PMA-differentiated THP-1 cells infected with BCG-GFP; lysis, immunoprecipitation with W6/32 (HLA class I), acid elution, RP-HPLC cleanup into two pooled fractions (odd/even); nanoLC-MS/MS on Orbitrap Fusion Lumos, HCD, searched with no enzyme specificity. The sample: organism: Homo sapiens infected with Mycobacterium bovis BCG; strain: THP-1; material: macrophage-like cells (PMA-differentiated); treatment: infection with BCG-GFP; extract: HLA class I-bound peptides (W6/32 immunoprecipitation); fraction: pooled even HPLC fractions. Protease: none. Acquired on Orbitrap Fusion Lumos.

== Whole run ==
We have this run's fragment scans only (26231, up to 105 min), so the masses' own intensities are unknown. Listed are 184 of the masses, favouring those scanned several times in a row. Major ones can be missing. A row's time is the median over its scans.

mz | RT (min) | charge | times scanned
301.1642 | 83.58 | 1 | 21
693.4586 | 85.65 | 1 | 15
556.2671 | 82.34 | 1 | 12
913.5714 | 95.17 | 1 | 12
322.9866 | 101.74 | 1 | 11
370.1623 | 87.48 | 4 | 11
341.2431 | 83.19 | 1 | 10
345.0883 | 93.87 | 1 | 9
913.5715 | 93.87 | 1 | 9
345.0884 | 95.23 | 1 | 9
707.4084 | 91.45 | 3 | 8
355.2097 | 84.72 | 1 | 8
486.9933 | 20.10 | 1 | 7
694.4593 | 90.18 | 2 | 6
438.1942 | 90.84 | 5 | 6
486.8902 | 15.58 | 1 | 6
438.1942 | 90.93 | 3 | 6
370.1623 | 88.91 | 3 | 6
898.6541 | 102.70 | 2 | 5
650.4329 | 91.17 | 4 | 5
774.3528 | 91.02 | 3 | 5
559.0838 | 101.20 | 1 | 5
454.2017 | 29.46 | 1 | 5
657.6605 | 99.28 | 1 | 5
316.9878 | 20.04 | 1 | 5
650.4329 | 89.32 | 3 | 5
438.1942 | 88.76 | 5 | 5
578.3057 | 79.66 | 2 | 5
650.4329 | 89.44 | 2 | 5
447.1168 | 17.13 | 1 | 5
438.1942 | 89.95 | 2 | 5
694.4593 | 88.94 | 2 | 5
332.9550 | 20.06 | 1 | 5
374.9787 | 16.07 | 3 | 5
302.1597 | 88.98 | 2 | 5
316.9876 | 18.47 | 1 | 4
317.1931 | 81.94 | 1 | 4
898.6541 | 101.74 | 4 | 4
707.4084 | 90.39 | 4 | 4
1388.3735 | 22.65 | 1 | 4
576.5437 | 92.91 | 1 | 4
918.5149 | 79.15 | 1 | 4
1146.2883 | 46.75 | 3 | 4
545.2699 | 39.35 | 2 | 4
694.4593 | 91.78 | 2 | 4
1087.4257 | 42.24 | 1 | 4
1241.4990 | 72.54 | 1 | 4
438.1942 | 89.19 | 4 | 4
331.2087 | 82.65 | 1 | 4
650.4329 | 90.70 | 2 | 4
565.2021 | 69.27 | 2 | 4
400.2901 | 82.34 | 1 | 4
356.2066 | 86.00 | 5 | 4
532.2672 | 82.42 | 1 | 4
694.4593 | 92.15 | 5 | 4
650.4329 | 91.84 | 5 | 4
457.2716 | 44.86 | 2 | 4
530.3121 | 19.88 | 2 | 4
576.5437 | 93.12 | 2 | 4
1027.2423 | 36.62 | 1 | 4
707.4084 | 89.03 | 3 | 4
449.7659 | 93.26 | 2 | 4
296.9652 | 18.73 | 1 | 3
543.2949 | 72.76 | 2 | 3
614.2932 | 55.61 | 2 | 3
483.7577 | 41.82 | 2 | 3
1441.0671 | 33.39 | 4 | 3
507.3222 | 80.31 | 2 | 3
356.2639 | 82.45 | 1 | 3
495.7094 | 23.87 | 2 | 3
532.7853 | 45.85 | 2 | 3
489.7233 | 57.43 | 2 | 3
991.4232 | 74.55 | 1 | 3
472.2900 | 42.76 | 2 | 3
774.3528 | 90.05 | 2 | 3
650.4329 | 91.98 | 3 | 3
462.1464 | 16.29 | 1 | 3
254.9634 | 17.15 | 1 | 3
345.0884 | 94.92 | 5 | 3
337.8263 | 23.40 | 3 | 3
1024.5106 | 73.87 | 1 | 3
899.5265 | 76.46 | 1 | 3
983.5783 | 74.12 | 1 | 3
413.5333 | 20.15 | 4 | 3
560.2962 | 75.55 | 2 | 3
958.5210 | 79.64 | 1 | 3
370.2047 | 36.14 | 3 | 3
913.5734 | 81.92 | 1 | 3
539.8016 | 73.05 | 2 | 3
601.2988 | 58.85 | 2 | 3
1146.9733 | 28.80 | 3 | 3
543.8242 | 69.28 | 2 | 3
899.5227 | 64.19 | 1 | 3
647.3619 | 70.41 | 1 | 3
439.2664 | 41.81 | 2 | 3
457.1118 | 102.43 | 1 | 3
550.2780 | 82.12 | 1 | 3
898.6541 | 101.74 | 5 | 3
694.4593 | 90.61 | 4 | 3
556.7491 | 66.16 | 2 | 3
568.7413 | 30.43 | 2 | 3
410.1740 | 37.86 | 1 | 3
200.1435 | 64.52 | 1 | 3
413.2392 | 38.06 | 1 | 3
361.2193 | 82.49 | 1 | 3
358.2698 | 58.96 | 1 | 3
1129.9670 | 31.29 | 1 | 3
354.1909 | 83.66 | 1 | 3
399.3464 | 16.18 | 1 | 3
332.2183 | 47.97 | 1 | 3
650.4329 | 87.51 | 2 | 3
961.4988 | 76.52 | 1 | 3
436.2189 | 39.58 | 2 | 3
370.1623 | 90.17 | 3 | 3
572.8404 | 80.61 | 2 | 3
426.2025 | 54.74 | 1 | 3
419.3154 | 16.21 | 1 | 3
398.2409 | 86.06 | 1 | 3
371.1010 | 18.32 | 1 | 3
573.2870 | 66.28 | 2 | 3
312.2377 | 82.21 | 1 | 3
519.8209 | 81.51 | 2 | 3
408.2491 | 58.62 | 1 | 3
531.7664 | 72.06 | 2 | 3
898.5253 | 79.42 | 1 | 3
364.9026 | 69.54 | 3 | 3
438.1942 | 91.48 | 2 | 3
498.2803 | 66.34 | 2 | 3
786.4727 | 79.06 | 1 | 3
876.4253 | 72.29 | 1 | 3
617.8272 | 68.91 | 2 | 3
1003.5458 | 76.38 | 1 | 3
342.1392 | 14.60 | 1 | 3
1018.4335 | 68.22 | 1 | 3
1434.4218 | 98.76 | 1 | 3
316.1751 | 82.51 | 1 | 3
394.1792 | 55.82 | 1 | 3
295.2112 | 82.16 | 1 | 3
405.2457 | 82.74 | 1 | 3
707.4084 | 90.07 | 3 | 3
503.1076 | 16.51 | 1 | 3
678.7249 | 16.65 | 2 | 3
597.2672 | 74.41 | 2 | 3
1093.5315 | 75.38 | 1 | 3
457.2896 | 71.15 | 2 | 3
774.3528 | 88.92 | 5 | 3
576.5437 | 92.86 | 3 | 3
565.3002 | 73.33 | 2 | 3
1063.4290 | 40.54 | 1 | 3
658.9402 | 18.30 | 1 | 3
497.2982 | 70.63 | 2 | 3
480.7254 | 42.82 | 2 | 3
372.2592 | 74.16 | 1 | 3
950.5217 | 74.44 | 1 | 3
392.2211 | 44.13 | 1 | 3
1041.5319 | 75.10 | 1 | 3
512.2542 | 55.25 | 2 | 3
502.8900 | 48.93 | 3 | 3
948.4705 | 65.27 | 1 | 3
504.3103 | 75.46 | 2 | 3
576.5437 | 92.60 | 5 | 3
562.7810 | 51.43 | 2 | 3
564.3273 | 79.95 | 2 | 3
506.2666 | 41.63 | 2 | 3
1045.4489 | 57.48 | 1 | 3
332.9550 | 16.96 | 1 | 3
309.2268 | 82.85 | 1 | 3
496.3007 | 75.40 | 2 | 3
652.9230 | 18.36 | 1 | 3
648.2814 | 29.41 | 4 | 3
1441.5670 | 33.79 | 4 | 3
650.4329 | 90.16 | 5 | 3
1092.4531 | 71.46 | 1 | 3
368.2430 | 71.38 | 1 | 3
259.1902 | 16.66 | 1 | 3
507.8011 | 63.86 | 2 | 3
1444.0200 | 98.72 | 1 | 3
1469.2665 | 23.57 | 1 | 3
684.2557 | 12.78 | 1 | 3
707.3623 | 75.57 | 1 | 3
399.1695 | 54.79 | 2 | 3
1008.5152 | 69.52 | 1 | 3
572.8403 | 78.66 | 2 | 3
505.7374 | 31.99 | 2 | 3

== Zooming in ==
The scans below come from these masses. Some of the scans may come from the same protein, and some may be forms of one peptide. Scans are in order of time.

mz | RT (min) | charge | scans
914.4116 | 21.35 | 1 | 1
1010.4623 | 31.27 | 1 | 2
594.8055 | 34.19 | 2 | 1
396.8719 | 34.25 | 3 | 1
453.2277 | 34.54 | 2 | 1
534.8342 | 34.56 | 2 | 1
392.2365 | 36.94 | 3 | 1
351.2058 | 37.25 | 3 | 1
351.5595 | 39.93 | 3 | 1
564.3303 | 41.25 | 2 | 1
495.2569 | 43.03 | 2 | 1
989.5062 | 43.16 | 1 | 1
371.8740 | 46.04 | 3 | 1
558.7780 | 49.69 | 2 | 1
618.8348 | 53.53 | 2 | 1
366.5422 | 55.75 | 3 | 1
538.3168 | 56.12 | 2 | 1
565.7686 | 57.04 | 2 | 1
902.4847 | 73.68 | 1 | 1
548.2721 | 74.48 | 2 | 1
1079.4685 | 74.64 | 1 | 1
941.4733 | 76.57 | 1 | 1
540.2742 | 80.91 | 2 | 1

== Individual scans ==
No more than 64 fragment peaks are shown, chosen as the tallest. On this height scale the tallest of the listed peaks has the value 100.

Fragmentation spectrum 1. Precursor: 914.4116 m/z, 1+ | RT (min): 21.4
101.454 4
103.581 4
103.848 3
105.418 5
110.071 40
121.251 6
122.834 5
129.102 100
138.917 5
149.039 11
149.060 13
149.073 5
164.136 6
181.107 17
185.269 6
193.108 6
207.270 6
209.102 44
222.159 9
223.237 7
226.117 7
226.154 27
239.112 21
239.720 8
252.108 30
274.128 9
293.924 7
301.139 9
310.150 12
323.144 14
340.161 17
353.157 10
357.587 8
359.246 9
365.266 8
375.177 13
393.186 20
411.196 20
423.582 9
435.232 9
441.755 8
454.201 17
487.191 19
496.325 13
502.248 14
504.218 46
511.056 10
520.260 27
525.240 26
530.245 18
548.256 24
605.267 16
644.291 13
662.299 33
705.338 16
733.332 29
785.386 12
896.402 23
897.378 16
Annotation:
- 504.218: y4
- 605.267: y5 +T
- 209.102: b2 +HA
- 310.150: b3 +T
- 411.196: b4 +T
- 548.256: b5 +H
- 662.299: b6 +N
- 733.332: b7 +A
- 487.191: y4-NH3
- 393.186: b4-H2O
- 530.245: b5-H2O
- 644.291: b6-H2O
- 181.107: a2
- 520.260: a5
- 705.338: a7
- 896.402: parent-H2O
- 897.378: parent-NH3
- 239.112: internal TH
- 252.108: internal HN
- 323.144: internal HNA
- 340.161: internal TTH
- 353.157: internal THN
- 454.201: internal TTHN
- 110.071: imm. H
Top candidate: HATTHNAY
ID confidence: 0.99
Could also be: none found
From: Poly [ADP-ribose] polymerase 1 (PARP1, P09874, Homo sapiens)

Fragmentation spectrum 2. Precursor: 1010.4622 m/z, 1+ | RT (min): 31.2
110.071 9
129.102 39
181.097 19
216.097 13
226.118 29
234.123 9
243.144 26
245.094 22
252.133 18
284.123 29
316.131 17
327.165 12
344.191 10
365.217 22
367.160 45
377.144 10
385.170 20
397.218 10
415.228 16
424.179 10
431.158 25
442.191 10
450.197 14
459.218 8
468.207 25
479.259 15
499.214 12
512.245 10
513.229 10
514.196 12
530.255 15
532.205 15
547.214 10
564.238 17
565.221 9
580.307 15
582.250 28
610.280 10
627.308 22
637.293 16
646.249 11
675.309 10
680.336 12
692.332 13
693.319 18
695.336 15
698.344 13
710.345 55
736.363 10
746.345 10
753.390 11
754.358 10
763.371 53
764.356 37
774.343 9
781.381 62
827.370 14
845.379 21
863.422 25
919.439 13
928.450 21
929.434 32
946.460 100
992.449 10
Annotation:
- 365.217: y3 +KAF
- 479.259: y4 +N
- 580.307: y5 +T
- 695.336: y6 +D
- 863.422: y8 +PA
- 245.094: b2 +M[Oxidation]P
- 316.131: b3 +A
- 431.158: b4 +D
- 532.205: b5 +T
- 646.249: b6 +N
- 774.343: b7 +K
- 845.379: b8 +A
- 181.097: b2-CH4SO
- 252.133: b3-CH4SO
- 367.160: b4-CH4SO
- 468.207: b5-CH4SO
- 514.196: b5-H2O
- 582.250: b6-CH4SO
- 710.345: b7-CH4SO
- 781.381: b8-CH4SO
- 827.370: b8-H2O
- 746.345: a7
- 946.460: parent-CH4SO
- 992.449: parent-H2O
Top candidate: M[Oxidation]PADTNKAF
ID confidence: 0.99
Could also be: none found
From: ER membrane protein complex subunit 3 (EMC3, Q9P0I2, Homo sapiens)

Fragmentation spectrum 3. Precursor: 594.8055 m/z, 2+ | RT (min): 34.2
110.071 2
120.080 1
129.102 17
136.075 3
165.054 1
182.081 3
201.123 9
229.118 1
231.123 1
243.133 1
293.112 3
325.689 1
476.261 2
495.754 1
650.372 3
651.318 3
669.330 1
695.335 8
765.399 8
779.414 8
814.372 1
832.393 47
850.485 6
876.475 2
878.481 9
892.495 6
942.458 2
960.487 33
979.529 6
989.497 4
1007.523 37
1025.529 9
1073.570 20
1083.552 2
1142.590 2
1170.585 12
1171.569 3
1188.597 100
Annotation:
- 182.081: y1 +Y
- 695.335: y5
- 832.393: y6 +H
- 960.487: y7 +K
- 1073.570: y8 +L
- 229.118: b2 +DL
- 650.372: b5 +KHR
- 325.689: b5 2+
- 765.399: b6 +D
- 878.481: b7 +L
- 1007.523: b8 +E
- 293.112: y2-H2O
- 476.261: b4-H2O
- 495.754: b8-NH3 2+
- 201.123: a2
- 850.485: a7
- 979.529: a8
- 1188.597: parent
- 243.133: internal LE
- 110.071: imm. H
- 136.075: imm. Y
Top candidate: DLKHRDLEY
ID confidence: 0.99
Could also be: none found
From: Fucose-1-phosphate guanylyltransferase (FPGT, O14772, Homo sapiens)

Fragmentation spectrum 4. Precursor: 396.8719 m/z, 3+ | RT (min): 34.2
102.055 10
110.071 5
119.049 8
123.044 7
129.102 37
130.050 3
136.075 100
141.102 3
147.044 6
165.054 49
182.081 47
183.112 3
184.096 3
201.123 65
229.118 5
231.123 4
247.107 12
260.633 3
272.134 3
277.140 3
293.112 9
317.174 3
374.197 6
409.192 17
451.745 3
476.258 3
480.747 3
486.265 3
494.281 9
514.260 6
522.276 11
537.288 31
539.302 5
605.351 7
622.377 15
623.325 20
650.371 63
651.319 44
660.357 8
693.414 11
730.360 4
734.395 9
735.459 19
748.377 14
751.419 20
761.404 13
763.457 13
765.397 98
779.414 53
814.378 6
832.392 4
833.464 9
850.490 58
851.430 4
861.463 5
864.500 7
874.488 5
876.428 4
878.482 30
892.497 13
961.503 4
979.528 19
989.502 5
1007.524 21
The same neutral mass as scan 3, in a different charge state and at about the same time. Recurring here: that scan's b2, b5, b6, b7, b8, y1 and y6.
Annotation:
- 182.081: y1 +Y
- 832.392: y6
- 480.747: y7 2+ +K
- 537.288: y8 2+ +L
- 229.118: b2 +DL
- 650.371: b5 +KHR
- 765.397: b6 +D
- 878.482: b7 +L
- 1007.524: b8 +E
- 293.112: y2-H2O
- 814.378: y6-H2O
- 476.258: b4-H2O
- 317.174: b5-NH3 2+
- 748.377: b6-NH3
- 374.197: b6-H2O 2+
- 861.463: b7-NH3
- 201.123: a2
- 622.377: a5
- 850.490: a7
- 979.528: a8
- 272.134: internal RD
- 409.192: internal HRD
- 514.260: internal RDLE
- 522.276: internal HRDL
- 102.055: imm. E
- 110.071: imm. H
- 136.075: imm. Y
Top candidate: DLKHRDLEY
ID confidence: 0.99
Could also be: none found
From: Fucose-1-phosphate guanylyltransferase (FPGT, O14772, Homo sapiens)

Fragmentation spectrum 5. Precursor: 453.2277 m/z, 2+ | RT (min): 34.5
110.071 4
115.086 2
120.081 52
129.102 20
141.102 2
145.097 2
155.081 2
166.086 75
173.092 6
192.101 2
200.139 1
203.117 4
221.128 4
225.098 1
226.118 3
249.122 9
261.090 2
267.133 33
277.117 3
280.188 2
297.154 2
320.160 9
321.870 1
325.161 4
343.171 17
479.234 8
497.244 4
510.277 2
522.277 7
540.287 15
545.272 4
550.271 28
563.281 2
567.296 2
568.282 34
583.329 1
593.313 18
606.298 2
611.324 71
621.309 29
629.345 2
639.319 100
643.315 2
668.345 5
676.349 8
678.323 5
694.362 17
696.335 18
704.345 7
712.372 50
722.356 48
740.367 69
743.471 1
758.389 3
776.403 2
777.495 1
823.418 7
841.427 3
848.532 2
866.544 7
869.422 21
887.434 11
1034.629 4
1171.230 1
Annotation:
- 166.086: y1 +F
- 267.133: y2 +T
- 563.281: y6
- 776.403: y8 +GR
- 343.171: b3 +EGR
- 497.244: b5 +PG
- 568.282: b6 +A
- 639.319: b7 +A
- 320.160: b7 2+
- 740.367: b8 +T
- 249.122: y2-H2O
- 545.272: y6-H2O
- 758.389: y8-H2O
- 325.161: b3-H2O
- 479.234: b5-H2O
- 550.271: b6-H2O
- 621.309: b7-H2O
- 722.356: b8-H2O
- 540.287: a6
- 611.324: a7
- 712.372: a8
- 145.097: internal AT-CO
- 155.081: internal PG
- 173.092: internal AT
- 226.118: internal PGA
- 297.154: internal PGAA
- 120.081: imm. F
Top candidate: EGRPGAATF
ID confidence: 0.99
Could also be: none found
From: Transcription factor E3 (TFE3, P19532, Homo sapiens)

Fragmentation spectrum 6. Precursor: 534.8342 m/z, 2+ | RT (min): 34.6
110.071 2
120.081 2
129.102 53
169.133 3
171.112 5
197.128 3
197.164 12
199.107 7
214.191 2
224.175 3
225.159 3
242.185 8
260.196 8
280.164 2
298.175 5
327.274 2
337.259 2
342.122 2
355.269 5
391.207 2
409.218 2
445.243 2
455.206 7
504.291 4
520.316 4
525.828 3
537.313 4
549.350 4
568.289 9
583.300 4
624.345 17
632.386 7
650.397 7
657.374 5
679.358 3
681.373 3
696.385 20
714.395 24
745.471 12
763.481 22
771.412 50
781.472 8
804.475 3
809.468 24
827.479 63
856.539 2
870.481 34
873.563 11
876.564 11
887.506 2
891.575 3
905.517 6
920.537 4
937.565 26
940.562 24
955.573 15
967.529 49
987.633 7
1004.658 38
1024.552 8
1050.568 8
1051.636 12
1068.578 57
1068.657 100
Annotation:
- 260.196: y2 +KL
- 520.316: y4 +M[Oxidation]L
- 657.374: y5 +H
- 714.395: y6 +G
- 827.479: y7 +I
- 940.562: y8 +I
- 242.185: b2 +KI
- 355.269: b3 +I
- 549.350: b5 +GH
- 696.385: b6 +M[Oxidation]
- 809.468: b7 +L
- 937.565: b8 +K
- 650.397: y6-CH4SO
- 763.481: y7-CH4SO
- 876.564: y8-CH4SO
- 224.175: b2-H2O
- 225.159: b2-NH3
- 337.259: b3-H2O
- 632.386: b6-CH4SO
- 679.358: b6-NH3
- 745.471: b7-CH4SO
- 873.563: b8-CH4SO
- 920.537: b8-NH3
- 214.191: a2
- 327.274: a3
- 781.472: a7
- 525.828: parent-H2O 2+
- 1068.657: parent
- 342.122: internal GHM[Oxidation]
- 455.206: internal IGHM[Oxidation]
- 110.071: imm. H
Top candidate: KIIGHM[Oxidation]LKL
ID confidence: 0.99
Could also be: none found
From: Platelet-activating factor acetylhydrolase (PLA2G7, Q13093, Homo sapiens)
Likely co-fragmented peptide: TPVFSKARY/2 at m/z 534.80, with b2 199.107, b3 298.175, y3 409.218, b4 445.243, y4 537.313, y5 624.345, y6 771.412, y7 870.481, b8 887.506, y8 967.529

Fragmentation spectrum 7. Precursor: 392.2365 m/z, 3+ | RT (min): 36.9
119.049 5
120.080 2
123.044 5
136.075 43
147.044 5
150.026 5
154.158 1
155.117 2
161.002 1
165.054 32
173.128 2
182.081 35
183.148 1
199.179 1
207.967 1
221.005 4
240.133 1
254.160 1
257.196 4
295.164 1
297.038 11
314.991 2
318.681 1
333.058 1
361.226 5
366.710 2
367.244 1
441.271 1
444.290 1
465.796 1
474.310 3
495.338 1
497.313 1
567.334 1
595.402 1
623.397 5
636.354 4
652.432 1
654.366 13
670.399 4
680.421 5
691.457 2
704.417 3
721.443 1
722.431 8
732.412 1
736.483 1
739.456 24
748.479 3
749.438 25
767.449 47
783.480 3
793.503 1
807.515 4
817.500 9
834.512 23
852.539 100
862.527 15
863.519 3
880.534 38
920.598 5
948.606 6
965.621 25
Annotation:
- 182.081: y1 +Y
- 295.164: y2 +L
- 367.244: b3 +LPR
- 495.338: b4 +K
- 623.397: b5 +Q
- 680.421: b6 +G
- 767.449: b7 +S
- 880.534: b8 +I
- 497.313: b9 2+ +L
- 749.438: b7-H2O
- 862.527: b8-H2O
- 183.148: a2
- 595.402: a5
- 739.456: a7
- 852.539: a8
- 567.334: internal PRKQG
- 654.366: internal PRKQGS
- 136.075: imm. Y
Top candidate: LPRKQGSILY
ID confidence: 0.99
Could also be: none found
From: ATP-dependent DNA/RNA helicase DHX36 (DHX36, Q9H2U1, Homo sapiens)

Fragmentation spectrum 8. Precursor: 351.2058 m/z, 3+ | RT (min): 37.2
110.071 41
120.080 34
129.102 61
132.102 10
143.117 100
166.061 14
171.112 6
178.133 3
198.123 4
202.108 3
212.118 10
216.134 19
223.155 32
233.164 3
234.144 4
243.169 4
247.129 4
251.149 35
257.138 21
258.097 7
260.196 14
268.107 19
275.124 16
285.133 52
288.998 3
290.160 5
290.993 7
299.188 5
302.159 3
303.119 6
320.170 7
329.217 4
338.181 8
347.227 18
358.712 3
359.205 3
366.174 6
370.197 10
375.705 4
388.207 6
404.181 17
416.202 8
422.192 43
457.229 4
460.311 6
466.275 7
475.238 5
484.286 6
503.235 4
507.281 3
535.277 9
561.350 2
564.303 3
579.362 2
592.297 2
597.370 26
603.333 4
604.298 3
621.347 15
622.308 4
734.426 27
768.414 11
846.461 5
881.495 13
Annotation:
- 132.102: y1 +L
- 260.196: y2 +K
- 347.227: y3 +S
- 460.311: y4 +I
- 597.370: y5 +H
- 299.188: y5 2+
- 734.426: y6 +H
- 881.495: y7 +F
- 171.112: b2 +GL
- 592.297: b5 +FHH
- 243.169: y2-NH3
- 329.217: y3-H2O
- 579.362: y5-H2O
- 358.712: y6-H2O 2+
- 359.205: y6-NH3 2+
- 143.117: a2
- 564.303: a5
- 320.170: internal HIS-H2O
- 338.181: internal HIS
- 388.207: internal HHI
- 422.192: internal FHH
- 466.275: internal HISK
- 475.238: internal HHIS
- 535.277: internal LFHH
- 110.071: imm. H
- 120.080: imm. F
Top candidate: GLFHHISKL
ID confidence: 0.99
Could also be: none found
From: Malonyl-CoA decarboxylase, mitochondrial (MLYCD, O95822, Homo sapiens)

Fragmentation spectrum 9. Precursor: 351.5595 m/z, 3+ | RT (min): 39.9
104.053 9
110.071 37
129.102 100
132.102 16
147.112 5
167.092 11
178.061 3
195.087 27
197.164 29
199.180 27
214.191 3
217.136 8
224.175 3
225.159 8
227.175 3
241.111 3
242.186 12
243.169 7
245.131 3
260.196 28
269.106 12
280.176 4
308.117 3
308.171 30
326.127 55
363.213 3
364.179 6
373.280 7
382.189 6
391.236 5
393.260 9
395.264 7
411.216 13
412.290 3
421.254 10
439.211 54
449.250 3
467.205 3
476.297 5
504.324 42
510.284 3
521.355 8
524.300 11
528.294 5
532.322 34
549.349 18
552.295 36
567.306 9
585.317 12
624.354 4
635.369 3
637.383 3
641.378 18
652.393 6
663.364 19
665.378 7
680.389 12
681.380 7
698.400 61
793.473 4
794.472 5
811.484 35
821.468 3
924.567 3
Against scan 6, the neutral mass is about 16.00 Da lighter. The peaks in common include scan 6's b2, b5 and y2. Shifted by that mass: that scan's b6 to 680.389, b7 to 793.473, y4 to 504.324, y5 to 641.378, y6 to 698.400.
Annotation:
- 132.102: y1 +L
- 260.196: y2 +K
- 373.280: y3 +L
- 504.324: y4 +M
- 641.378: y5 +H
- 698.400: y6 +G
- 811.484: y7 +I
- 924.567: y8 +I
- 242.186: b2 +KI
- 412.290: b4 +IG
- 549.349: b5 +H
- 680.389: b6 +M
- 793.473: b7 +L
- 243.169: y2-NH3
- 624.354: y5-NH3
- 681.380: y6-NH3
- 224.175: b2-H2O
- 225.159: b2-NH3
- 395.264: b4-NH3
- 532.322: b5-NH3
- 663.364: b6-NH3
- 214.191: a2
- 521.355: a5
- 652.393: a6
- 167.092: internal GH-CO
- 195.087: internal GH
- 199.180: internal II-CO
- 217.136: internal ML-CO
- 227.175: internal II
- 241.111: internal HM-CO
- 245.131: internal ML
- 269.106: internal HM
- 308.171: internal IGH
- 326.127: internal GHM
- 382.189: internal HML
- 421.254: internal IIGH
- 439.211: internal IGHM
- 510.284: internal HMLK
- 104.053: imm. M
- 110.071: imm. H
Top candidate: KIIGHMLKL
ID confidence: 0.99
Could also be: none found
From: Platelet-activating factor acetylhydrolase (PLA2G7, Q13093, Homo sapiens)

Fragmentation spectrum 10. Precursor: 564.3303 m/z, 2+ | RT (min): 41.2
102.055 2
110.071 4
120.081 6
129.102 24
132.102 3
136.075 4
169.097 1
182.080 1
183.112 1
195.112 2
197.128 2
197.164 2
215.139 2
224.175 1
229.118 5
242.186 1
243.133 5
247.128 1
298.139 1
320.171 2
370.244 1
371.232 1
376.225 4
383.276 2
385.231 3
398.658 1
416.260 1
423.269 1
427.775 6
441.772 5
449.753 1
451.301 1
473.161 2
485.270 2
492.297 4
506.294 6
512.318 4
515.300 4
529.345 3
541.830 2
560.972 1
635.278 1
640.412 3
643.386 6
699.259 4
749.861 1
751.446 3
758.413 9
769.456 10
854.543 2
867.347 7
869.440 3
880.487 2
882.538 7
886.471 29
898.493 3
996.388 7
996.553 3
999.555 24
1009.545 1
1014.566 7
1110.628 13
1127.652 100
Annotation:
- 132.102: y1 +L
- 416.260: y3 +RQ
- 529.345: y4 +L
- 643.386: y5 +N
- 758.413: y6 +D
- 886.471: y7 +Q
- 999.555: y8 +L
- 242.186: b2 +KL
- 370.244: b3 +Q
- 485.270: b4 +D
- 996.553: b8
- 243.133: y2-NH3
- 512.318: y4-NH3
- 869.440: y7-NH3
- 224.175: b2-H2O
- 1127.652: parent
Top candidate: KLQDNLRQL
ID confidence: 0.99
Could also be: none found
From: Mediator of RNA polymerase II transcription subunit 30 (MED30, Q96HR3, Homo sapiens)

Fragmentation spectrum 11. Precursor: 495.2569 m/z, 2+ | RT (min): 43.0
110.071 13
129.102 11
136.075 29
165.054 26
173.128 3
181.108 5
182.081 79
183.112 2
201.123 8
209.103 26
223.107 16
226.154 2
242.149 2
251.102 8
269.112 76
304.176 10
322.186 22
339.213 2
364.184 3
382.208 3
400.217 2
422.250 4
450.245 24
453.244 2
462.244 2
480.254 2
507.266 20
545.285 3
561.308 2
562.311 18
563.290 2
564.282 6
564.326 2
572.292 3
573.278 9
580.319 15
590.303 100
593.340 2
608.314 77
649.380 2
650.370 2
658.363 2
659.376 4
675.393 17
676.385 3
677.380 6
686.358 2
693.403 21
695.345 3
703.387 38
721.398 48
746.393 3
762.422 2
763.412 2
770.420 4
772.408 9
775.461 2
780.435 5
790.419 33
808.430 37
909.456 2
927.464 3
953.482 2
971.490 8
Annotation:
- 182.081: y1 +Y
- 269.112: y2 +S
- 209.103: b2 +HA
- 322.186: b3 +I
- 450.245: b4 +Q
- 507.266: b5 +G
- 608.314: b6 +T
- 721.398: b7 +L
- 808.430: b8 +S
- 251.102: y2-H2O
- 364.184: y3-H2O
- 304.176: b3-H2O
- 590.303: b6-H2O
- 703.387: b7-H2O
- 790.419: b8-H2O
- 181.108: a2
- 422.250: a4
- 580.319: a6
- 693.403: a7
- 780.435: a8
- 173.128: internal LS-CO
- 183.112: internal LS-H2O
- 201.123: internal LS
- 242.149: internal IQ
- 400.217: internal IQGT
- 110.071: imm. H
- 136.075: imm. Y
Top candidate: HAIQGTLSY
ID confidence: 0.99
Could also be: none found
From: Neurogenic locus notch homolog protein 2 (NOTCH2, Q04721, Homo sapiens)

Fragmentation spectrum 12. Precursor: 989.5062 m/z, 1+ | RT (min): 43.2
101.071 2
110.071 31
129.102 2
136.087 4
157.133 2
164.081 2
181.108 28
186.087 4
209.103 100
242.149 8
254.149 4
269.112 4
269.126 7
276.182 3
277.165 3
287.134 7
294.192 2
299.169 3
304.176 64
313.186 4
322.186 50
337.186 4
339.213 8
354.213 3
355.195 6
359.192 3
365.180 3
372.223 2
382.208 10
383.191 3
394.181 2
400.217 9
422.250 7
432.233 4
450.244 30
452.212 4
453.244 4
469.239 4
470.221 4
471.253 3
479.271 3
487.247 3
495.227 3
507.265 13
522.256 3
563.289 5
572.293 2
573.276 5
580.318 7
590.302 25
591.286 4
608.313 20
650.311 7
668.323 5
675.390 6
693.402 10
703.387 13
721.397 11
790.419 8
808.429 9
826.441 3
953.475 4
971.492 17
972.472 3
The same neutral mass as scan 11, at another charge and at about the same time. Recurring here: scan 11's b2, b3, b4, b5, b6, b7, b8 and y2.
Annotation:
- 269.112: y2 +SY
- 668.323: y6
- 209.103: b2 +HA
- 322.186: b3 +I
- 450.244: b4 +Q
- 507.265: b5 +G
- 608.313: b6 +T
- 721.397: b7 +L
- 808.429: b8 +S
- 522.256: y5-H2O
- 650.311: y6-H2O
- 432.233: b4-H2O
- 590.302: b6-H2O
- 591.286: b6-NH3
- 703.387: b7-H2O
- 790.419: b8-H2O
- 181.108: a2
- 294.192: a3
- 422.250: a4
- 479.271: a5
- 580.318: a6
- 693.402: a7
- 971.492: parent-H2O
- 972.472: parent-NH3
- 186.087: internal QG
- 242.149: internal IQ
- 269.126: internal QGT-H2O
- 287.134: internal QGT
- 299.169: internal IQG
- 313.186: internal AIQ
- 359.192: internal GTLS
- 400.217: internal IQGT
- 101.071: imm. Q
- 110.071: imm. H
Top candidate: HAIQGTLSY
ID confidence: 0.99
Could also be: none found
From: Neurogenic locus notch homolog protein 2 (NOTCH2, Q04721, Homo sapiens)

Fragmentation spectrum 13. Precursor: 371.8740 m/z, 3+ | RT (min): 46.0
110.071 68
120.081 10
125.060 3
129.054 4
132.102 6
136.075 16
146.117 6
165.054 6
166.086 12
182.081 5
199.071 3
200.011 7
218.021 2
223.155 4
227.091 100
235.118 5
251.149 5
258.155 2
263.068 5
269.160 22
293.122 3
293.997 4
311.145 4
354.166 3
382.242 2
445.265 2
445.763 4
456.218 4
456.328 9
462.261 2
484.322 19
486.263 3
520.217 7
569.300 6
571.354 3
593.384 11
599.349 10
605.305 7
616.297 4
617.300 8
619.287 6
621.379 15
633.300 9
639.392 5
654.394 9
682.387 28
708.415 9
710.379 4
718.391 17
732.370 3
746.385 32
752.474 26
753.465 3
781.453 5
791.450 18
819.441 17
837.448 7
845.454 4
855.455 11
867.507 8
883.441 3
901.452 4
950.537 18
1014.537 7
Annotation:
- 132.102: y1 +I
- 269.160: y2 +H
- 382.242: y3 +L
- 752.474: y6 +TRI
- 867.507: y7 +D
- 1014.537: y8 +M[Oxidation]
- 619.287: b5
- 732.370: b6 +I
- 845.454: b7 +L
- 251.149: y2-H2O
- 950.537: y8-CH4SO
- 781.453: b7-CH4SO
- 484.322: internal TRIL
- 486.263: internal DTRI
- 520.217: internal M[Oxidation]DTR
- 110.071: imm. H
Top candidate: VM[Oxidation]DTRILHI
ID confidence: 0.99
Could also be: none found
From: Cyclic AMP-dependent transcription factor ATF-6 alpha (ATF6, P18850, Homo sapiens)

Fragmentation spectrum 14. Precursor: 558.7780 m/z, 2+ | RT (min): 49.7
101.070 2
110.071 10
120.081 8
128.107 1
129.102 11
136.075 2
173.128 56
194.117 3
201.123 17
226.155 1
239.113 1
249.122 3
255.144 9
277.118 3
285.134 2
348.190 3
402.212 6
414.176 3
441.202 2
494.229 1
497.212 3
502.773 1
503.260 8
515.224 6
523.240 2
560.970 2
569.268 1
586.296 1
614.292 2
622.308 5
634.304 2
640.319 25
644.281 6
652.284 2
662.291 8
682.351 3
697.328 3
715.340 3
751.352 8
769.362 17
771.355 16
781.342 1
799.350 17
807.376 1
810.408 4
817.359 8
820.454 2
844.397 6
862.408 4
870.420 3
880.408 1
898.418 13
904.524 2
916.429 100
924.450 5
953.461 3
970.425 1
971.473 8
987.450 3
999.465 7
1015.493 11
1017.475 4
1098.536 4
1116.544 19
Annotation:
- 255.144: y2 +HV
- 402.212: y3 +F
- 503.260: y4 +T
- 640.319: y5 +H
- 769.362: y6 +E
- 916.429: y7 +F
- 1015.493: y8 +V
- 201.123: b2 +TV
- 348.190: b3 +F
- 614.292: b5 +EH
- 715.340: b6 +T
- 862.408: b7 +F
- 999.465: b8 +H
- 622.308: y5-H2O
- 751.352: y6-H2O
- 898.418: y7-H2O
- 697.328: b6-H2O
- 844.397: b7-H2O
- 173.128: a2
- 586.296: a5
- 971.473: a8
- 1116.544: parent
- 239.113: internal HT
- 249.122: internal TF
- 277.118: internal FE
- 285.134: internal FH
- 414.176: internal FEH
- 515.224: internal FEHT
- 523.240: internal HTFH
- 110.071: imm. H
- 120.081: imm. F
Top candidate: TVFEHTFHV
ID confidence: 0.99
Could also be: none found
From: Glycine--tRNA ligase (GARS1, P41250, Homo sapiens)

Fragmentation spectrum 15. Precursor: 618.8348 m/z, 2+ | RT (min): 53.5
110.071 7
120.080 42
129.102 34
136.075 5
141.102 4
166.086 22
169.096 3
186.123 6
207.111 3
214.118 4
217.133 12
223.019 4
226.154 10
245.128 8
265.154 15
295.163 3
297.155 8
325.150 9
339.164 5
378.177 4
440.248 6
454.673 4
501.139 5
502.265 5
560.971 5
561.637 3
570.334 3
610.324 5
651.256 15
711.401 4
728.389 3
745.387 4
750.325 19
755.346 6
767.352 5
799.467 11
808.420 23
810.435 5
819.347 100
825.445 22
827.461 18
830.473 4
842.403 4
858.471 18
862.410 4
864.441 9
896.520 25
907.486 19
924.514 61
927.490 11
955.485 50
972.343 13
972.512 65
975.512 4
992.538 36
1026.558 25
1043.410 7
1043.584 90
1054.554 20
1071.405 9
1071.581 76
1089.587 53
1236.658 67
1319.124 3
Annotation:
- 166.086: y1 +F
- 265.154: y2 +V
- 864.441: y7
- 992.538: y8 +K
- 1089.587: y9 +P
- 245.128: b2 +FP
- 502.265: b4 +KE
- 745.387: b6 +KD
- 858.471: b7 +L
- 972.512: b8 +N
- 1071.581: b9 +V
- 975.512: y8-NH3
- 955.485: b8-NH3
- 1054.554: b9-NH3
- 217.133: a2
- 830.473: a7
- 1043.584: a9
- 610.324: parent-NH3 2+
- 1236.658: parent
- 711.401: internal PKEKDL
- 120.080: imm. F
Top candidate: FPKEKDLNVF
ID confidence: 0.99
Could also be: none found
From: Cysteine/serine-rich nuclear protein 2 (CSRNP2, Q9H175, Homo sapiens)

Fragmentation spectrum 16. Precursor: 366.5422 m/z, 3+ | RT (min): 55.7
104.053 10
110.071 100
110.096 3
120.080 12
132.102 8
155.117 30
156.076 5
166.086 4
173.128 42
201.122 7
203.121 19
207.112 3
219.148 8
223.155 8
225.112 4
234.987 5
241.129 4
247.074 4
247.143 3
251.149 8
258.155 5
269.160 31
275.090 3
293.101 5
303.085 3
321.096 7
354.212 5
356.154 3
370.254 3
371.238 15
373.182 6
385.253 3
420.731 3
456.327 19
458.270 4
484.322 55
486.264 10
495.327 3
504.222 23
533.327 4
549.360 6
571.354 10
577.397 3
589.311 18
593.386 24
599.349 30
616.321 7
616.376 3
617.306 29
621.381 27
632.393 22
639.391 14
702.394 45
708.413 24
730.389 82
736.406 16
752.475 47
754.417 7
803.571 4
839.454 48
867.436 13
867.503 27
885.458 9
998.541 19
Compared with scan 13, this peptide measures about 16.00 Da lighter. The peaks in common include scan 13's y1, y2, y6 and y7. Moved by the same mass: that scan's y8 to 998.541.
Annotation:
- 132.102: y1 +I
- 269.160: y2 +H
- 495.327: y4 +IL
- 752.475: y6 +TR
- 867.503: y7 +D
- 998.541: y8 +M
- 251.149: y2-H2O
- 203.121: a2
- 371.238: internal TRI
- 373.182: internal DTR
- 484.322: internal TRIL
- 486.264: internal DTRI
- 504.222: internal MDTR
- 104.053: imm. M
- 110.071: imm. H
Top candidate: VMDTRILHI
ID confidence: 0.99
Could also be: none found
From: Cyclic AMP-dependent transcription factor ATF-6 alpha (ATF6, P18850, Homo sapiens)

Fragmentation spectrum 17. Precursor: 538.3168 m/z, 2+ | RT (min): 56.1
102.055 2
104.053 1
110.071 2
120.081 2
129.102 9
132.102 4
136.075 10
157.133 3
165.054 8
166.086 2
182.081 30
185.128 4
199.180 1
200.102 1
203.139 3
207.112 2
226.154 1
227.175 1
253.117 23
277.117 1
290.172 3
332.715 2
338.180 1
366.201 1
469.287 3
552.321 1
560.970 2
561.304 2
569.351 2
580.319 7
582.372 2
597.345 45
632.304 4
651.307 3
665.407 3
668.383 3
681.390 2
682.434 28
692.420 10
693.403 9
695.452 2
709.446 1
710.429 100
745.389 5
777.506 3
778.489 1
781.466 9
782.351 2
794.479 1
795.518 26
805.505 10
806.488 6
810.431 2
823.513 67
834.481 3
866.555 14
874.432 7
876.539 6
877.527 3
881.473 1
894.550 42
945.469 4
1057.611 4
Annotation:
- 182.081: y1 +Y
- 253.117: y2 +A
- 366.201: y3 +L
- 834.481: y7
- 469.287: b4
- 597.345: b5 +Q
- 710.429: b6 +I
- 823.513: b7 +L
- 894.550: b8 +A
- 580.319: b5-NH3
- 290.172: b5-H2O 2+
- 692.420: b6-H2O
- 693.403: b6-NH3
- 805.505: b7-H2O
- 806.488: b7-NH3
- 876.539: b8-H2O
- 877.527: b8-NH3
- 569.351: a5
- 682.434: a6
- 795.518: a7
- 866.555: a8
- 157.133: internal LA-CO
- 185.128: internal LA
- 199.180: internal IL-CO
- 200.102: internal AQ
- 227.175: internal IL
- 136.075: imm. Y
Top candidate: QLRAQILAY
ID confidence: 0.99
Could also be: none found
From: SWI/SNF-related matrix-associated actin-dependent regulator of chromatin subfamily A member 2 (SMARCA2, P51531, Homo sapiens)

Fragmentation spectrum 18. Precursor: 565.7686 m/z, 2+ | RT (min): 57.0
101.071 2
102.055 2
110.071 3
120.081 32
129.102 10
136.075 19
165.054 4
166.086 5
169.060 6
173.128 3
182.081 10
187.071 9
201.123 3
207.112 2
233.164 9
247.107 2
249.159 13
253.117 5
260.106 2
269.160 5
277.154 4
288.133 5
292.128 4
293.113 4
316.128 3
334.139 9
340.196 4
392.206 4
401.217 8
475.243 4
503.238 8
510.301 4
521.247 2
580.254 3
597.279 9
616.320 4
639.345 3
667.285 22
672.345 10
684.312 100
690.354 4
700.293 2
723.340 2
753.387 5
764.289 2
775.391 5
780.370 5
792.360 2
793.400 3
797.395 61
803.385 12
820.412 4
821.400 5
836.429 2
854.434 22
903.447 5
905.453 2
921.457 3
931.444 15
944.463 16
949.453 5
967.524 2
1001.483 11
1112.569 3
Annotation:
- 182.081: y1 +Y
- 597.279: y4 +RMQ
- 684.312: y5 +S
- 797.395: y6 +I
- 944.463: y7 +F
- 1001.483: y8 +G
- 187.071: b2 +EG
- 334.139: b3 +F
- 690.354: b6 +ISR
- 821.400: b7 +M
- 949.453: b8 +Q
- 292.128: y2-H2O
- 293.113: y2-NH3
- 580.254: y4-NH3
- 667.285: y5-NH3
- 780.370: y6-NH3
- 169.060: b2-H2O
- 316.128: b3-H2O
- 672.345: b6-H2O
- 803.385: b7-H2O
- 931.444: b8-H2O
- 102.055: a1
- 793.400: a7
- 921.457: a8
- 173.128: internal IS-CO
- 201.123: internal IS
- 260.106: internal MQ
- 503.238: internal SRMQ
- 101.071: imm. Q
- 120.081: imm. F
- 136.075: imm. Y
Top candidate: EGFISRMQY
ID confidence: 0.99
Could also be: none found
From: Macrophage-capping protein (CAPG, P40121, Homo sapiens)

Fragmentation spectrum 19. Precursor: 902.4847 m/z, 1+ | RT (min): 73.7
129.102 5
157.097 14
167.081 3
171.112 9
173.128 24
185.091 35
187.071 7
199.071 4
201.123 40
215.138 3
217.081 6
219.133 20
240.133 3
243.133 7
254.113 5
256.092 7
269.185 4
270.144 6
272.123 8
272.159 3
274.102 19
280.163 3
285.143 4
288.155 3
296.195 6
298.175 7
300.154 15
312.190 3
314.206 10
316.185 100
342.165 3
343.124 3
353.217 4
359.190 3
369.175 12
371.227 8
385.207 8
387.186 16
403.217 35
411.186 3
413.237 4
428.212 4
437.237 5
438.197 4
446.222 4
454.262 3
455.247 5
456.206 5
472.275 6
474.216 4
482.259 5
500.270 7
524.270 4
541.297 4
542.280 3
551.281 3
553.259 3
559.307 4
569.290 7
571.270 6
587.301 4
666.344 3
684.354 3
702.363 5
Annotation:
- 219.133: y2 +SL
- 316.185: y3 +P
- 403.217: y4 +S
- 702.363: y7 +LGE
- 201.123: b2 +SL
- 314.206: b3 +L
- 371.227: b4 +G
- 500.270: b5 +E
- 587.301: b6 +S
- 684.354: b7 +P
- 298.175: y3-H2O
- 385.207: y4-H2O
- 571.270: y6-H2O
- 353.217: b4-H2O
- 482.259: b5-H2O
- 569.290: b6-H2O
- 666.344: b7-H2O
- 173.128: a2
- 472.275: a5
- 559.307: a6
- 157.097: internal SP-CO
- 167.081: internal SP-H2O
- 171.112: internal LG
- 185.091: internal SP
- 187.071: internal GE
- 199.071: internal ES-H2O
- 217.081: internal ES
- 254.113: internal SPS-H2O
- 256.092: internal GES-H2O
- 272.123: internal SPS
- 274.102: internal GES
- 300.154: internal LGE
- 387.186: internal LGES
- 413.237: internal LLGE
Top candidate: SLLGESPSL
ID confidence: 0.99
Could also be: none found
From: Nuclear receptor subfamily 4 group A member 3 (NR4A3, Q92570, Homo sapiens)

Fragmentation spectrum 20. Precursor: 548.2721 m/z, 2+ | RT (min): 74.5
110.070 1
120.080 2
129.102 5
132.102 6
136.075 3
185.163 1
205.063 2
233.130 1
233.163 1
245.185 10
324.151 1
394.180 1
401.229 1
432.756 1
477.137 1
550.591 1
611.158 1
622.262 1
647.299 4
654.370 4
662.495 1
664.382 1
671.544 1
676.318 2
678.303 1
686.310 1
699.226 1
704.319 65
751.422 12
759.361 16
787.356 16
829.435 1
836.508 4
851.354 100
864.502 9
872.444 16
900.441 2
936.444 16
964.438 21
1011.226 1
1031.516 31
Annotation:
- 132.102: y1 +L
- 245.185: y2 +L
- 401.229: b3 +RLM
- 647.299: b5 +DM
- 324.151: b5 2+
- 704.319: b6 +G
- 851.354: b7 +M[Oxidation]
- 964.438: b8 +L
- 686.310: b6-H2O
- 787.356: b7-CH4SO
- 900.441: b8-CH4SO
- 936.444: a8
- 205.063: internal GM[Oxidation]
Top candidate: RLMDMGM[Oxidation]LL
ID confidence: 0.99
Could also be: none found
From: Arf-GAP with Rho-GAP domain, ANK repeat and PH domain-containing protein 1 (ARAP1, Q96P48, Homo sapiens)

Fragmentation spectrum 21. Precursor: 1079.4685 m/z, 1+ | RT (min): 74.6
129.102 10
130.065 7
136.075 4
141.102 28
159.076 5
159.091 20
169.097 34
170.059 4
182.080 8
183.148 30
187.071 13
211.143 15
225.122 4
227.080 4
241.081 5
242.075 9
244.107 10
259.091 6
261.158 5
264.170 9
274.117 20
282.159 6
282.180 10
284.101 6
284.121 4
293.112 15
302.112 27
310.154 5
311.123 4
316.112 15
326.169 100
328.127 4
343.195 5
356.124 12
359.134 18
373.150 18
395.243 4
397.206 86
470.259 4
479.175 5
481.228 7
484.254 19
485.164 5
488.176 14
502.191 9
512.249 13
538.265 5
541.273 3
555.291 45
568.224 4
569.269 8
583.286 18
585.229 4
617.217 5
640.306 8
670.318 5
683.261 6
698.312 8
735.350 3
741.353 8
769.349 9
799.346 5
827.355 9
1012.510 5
Annotation:
- 182.080: y1 +Y
- 311.123: y2 +E
- 683.261: y5 +WGE
- 169.097: b2 +AP
- 282.180: b3 +I
- 397.206: b4 +D
- 583.286: b5 +W
- 640.306: b6 +G
- 769.349: b7 +E
- 293.112: y2-H2O
- 479.175: y4-H2O
- 141.102: a2
- 555.291: a5
- 741.353: a7
- 316.112: internal GEE
- 326.169: internal PID
- 359.134: internal DWG
- 373.150: internal WGE
- 488.176: internal DWGE
- 502.191: internal WGEE
- 512.249: internal PIDW
- 569.269: internal PIDWG
- 698.312: internal PIDWGE
- 136.075: imm. Y
- 159.091: imm. W
Top candidate: APIDWGEEY
ID confidence: 0.99
Could also be: none found
From: Protein Niban 2 (NIBAN2, Q96TA1, Homo sapiens)

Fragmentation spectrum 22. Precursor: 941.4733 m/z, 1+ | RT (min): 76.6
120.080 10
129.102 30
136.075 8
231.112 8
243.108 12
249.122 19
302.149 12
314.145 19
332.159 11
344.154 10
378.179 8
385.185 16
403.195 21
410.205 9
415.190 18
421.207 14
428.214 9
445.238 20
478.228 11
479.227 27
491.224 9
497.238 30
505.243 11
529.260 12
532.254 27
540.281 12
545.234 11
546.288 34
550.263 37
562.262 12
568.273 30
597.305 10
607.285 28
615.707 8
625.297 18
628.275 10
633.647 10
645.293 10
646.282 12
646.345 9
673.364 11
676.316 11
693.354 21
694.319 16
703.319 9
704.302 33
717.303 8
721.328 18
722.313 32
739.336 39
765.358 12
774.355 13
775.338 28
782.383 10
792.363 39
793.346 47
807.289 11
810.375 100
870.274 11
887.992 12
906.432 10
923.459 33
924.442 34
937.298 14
Annotation:
- 445.238: y5
- 546.288: y6 +T
- 693.354: y7 +F
- 249.122: b2 +FT
- 497.238: b4 +FT
- 568.273: b5 +A
- 625.297: b6 +G
- 739.336: b7 +N
- 810.375: b8 +A
- 428.214: y5-NH3
- 529.260: y6-NH3
- 479.227: b4-H2O
- 550.263: b5-H2O
- 607.285: b6-H2O
- 721.328: b7-H2O
- 722.313: b7-NH3
- 792.363: b8-H2O
- 793.346: b8-NH3
- 540.281: a5
- 597.305: a6
- 782.383: a8
- 923.459: parent-H2O
- 924.442: parent-NH3
- 243.108: internal AGN
- 314.145: internal AGNA
- 344.154: internal TAGN
- 421.207: internal TFTA
- 120.080: imm. F
Top candidate: FTFTAGNAL
ID confidence: 0.99
Could also be: none found
From: Presenilin-associated rhomboid-like protein, mitochondrial (PARL, Q9H300, Homo sapiens)

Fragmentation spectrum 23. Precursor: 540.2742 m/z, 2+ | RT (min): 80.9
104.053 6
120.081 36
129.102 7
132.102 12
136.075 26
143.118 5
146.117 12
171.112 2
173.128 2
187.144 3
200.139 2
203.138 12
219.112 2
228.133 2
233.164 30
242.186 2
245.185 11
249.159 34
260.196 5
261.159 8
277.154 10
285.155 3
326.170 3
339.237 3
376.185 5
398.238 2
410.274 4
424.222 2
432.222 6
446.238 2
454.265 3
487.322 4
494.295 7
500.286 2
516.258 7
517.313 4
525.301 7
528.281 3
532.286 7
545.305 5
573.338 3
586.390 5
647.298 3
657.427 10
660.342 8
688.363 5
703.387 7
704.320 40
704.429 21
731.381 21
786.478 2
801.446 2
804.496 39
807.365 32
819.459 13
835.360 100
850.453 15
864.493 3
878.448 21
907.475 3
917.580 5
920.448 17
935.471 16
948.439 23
Relative to scan 20, the neutral mass is about 16.00 Da lighter. The peaks in common include scan 20's b5, b6, y1 and y2. Moved by the same mass: that scan's b7 to 835.360, b8 to 948.439.
Annotation:
- 132.102: y1 +L
- 245.185: y2 +L
- 516.258: b4
- 647.298: b5 +M
- 704.320: b6 +G
- 835.360: b7 +M
- 948.439: b8 +L
- 807.365: a7
- 920.448: a8
- 104.053: imm. M
Top candidate: RLMDMGMLL
ID confidence: 0.98
Could also be: none found
From: Arf-GAP with Rho-GAP domain, ANK repeat and PH domain-containing protein 1 (ARAP1, Q96P48, Homo sapiens)

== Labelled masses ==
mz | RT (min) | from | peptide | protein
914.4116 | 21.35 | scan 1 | HATTHNAY | PARP1
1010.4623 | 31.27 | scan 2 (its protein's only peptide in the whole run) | M[Oxidation]PADTNKAF | EMC3 (rests on one peptide)
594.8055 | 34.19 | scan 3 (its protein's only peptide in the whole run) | DLKHRDLEY | FPGT (rests on one peptide)
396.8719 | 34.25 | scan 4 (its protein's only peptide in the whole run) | DLKHRDLEY | FPGT (rests on one peptide)
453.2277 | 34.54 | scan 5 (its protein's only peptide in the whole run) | EGRPGAATF | TFE3 (rests on one peptide)
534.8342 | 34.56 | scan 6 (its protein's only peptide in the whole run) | KIIGHM[Oxidation]LKL | PLA2G7 (rests on one peptide)
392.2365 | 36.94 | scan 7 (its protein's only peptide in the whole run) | LPRKQGSILY | DHX36 (rests on one peptide)
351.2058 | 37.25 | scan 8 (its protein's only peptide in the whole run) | GLFHHISKL | MLYCD (rests on one peptide)
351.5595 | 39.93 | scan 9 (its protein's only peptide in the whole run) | KIIGHMLKL | PLA2G7 (rests on one peptide)
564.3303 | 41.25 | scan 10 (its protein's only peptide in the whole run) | KLQDNLRQL | MED30 (rests on one peptide)
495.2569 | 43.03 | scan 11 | HAIQGTLSY | NOTCH2
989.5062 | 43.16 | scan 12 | HAIQGTLSY | NOTCH2
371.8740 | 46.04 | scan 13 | VM[Oxidation]DTRILHI | ATF6
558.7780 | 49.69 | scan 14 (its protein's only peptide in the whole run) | TVFEHTFHV | GARS1 (rests on one peptide)
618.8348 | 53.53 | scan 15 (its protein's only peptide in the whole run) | FPKEKDLNVF | CSRNP2 (rests on one peptide)
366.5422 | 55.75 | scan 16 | VMDTRILHI | ATF6
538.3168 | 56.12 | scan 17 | QLRAQILAY | SMARCA2
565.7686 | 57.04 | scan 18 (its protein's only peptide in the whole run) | EGFISRMQY | CAPG (rests on one peptide)
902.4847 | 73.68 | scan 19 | SLLGESPSL | NR4A3
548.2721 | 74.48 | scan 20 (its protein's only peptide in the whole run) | RLMDMGM[Oxidation]LL | ARAP1 (rests on one peptide)
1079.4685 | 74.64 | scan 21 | APIDWGEEY | NIBAN2
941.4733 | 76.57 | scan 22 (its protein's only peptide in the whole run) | FTFTAGNAL | PARL (rests on one peptide)
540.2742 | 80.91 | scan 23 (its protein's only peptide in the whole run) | RLMDMGMLL | ARAP1 (rests on one peptide)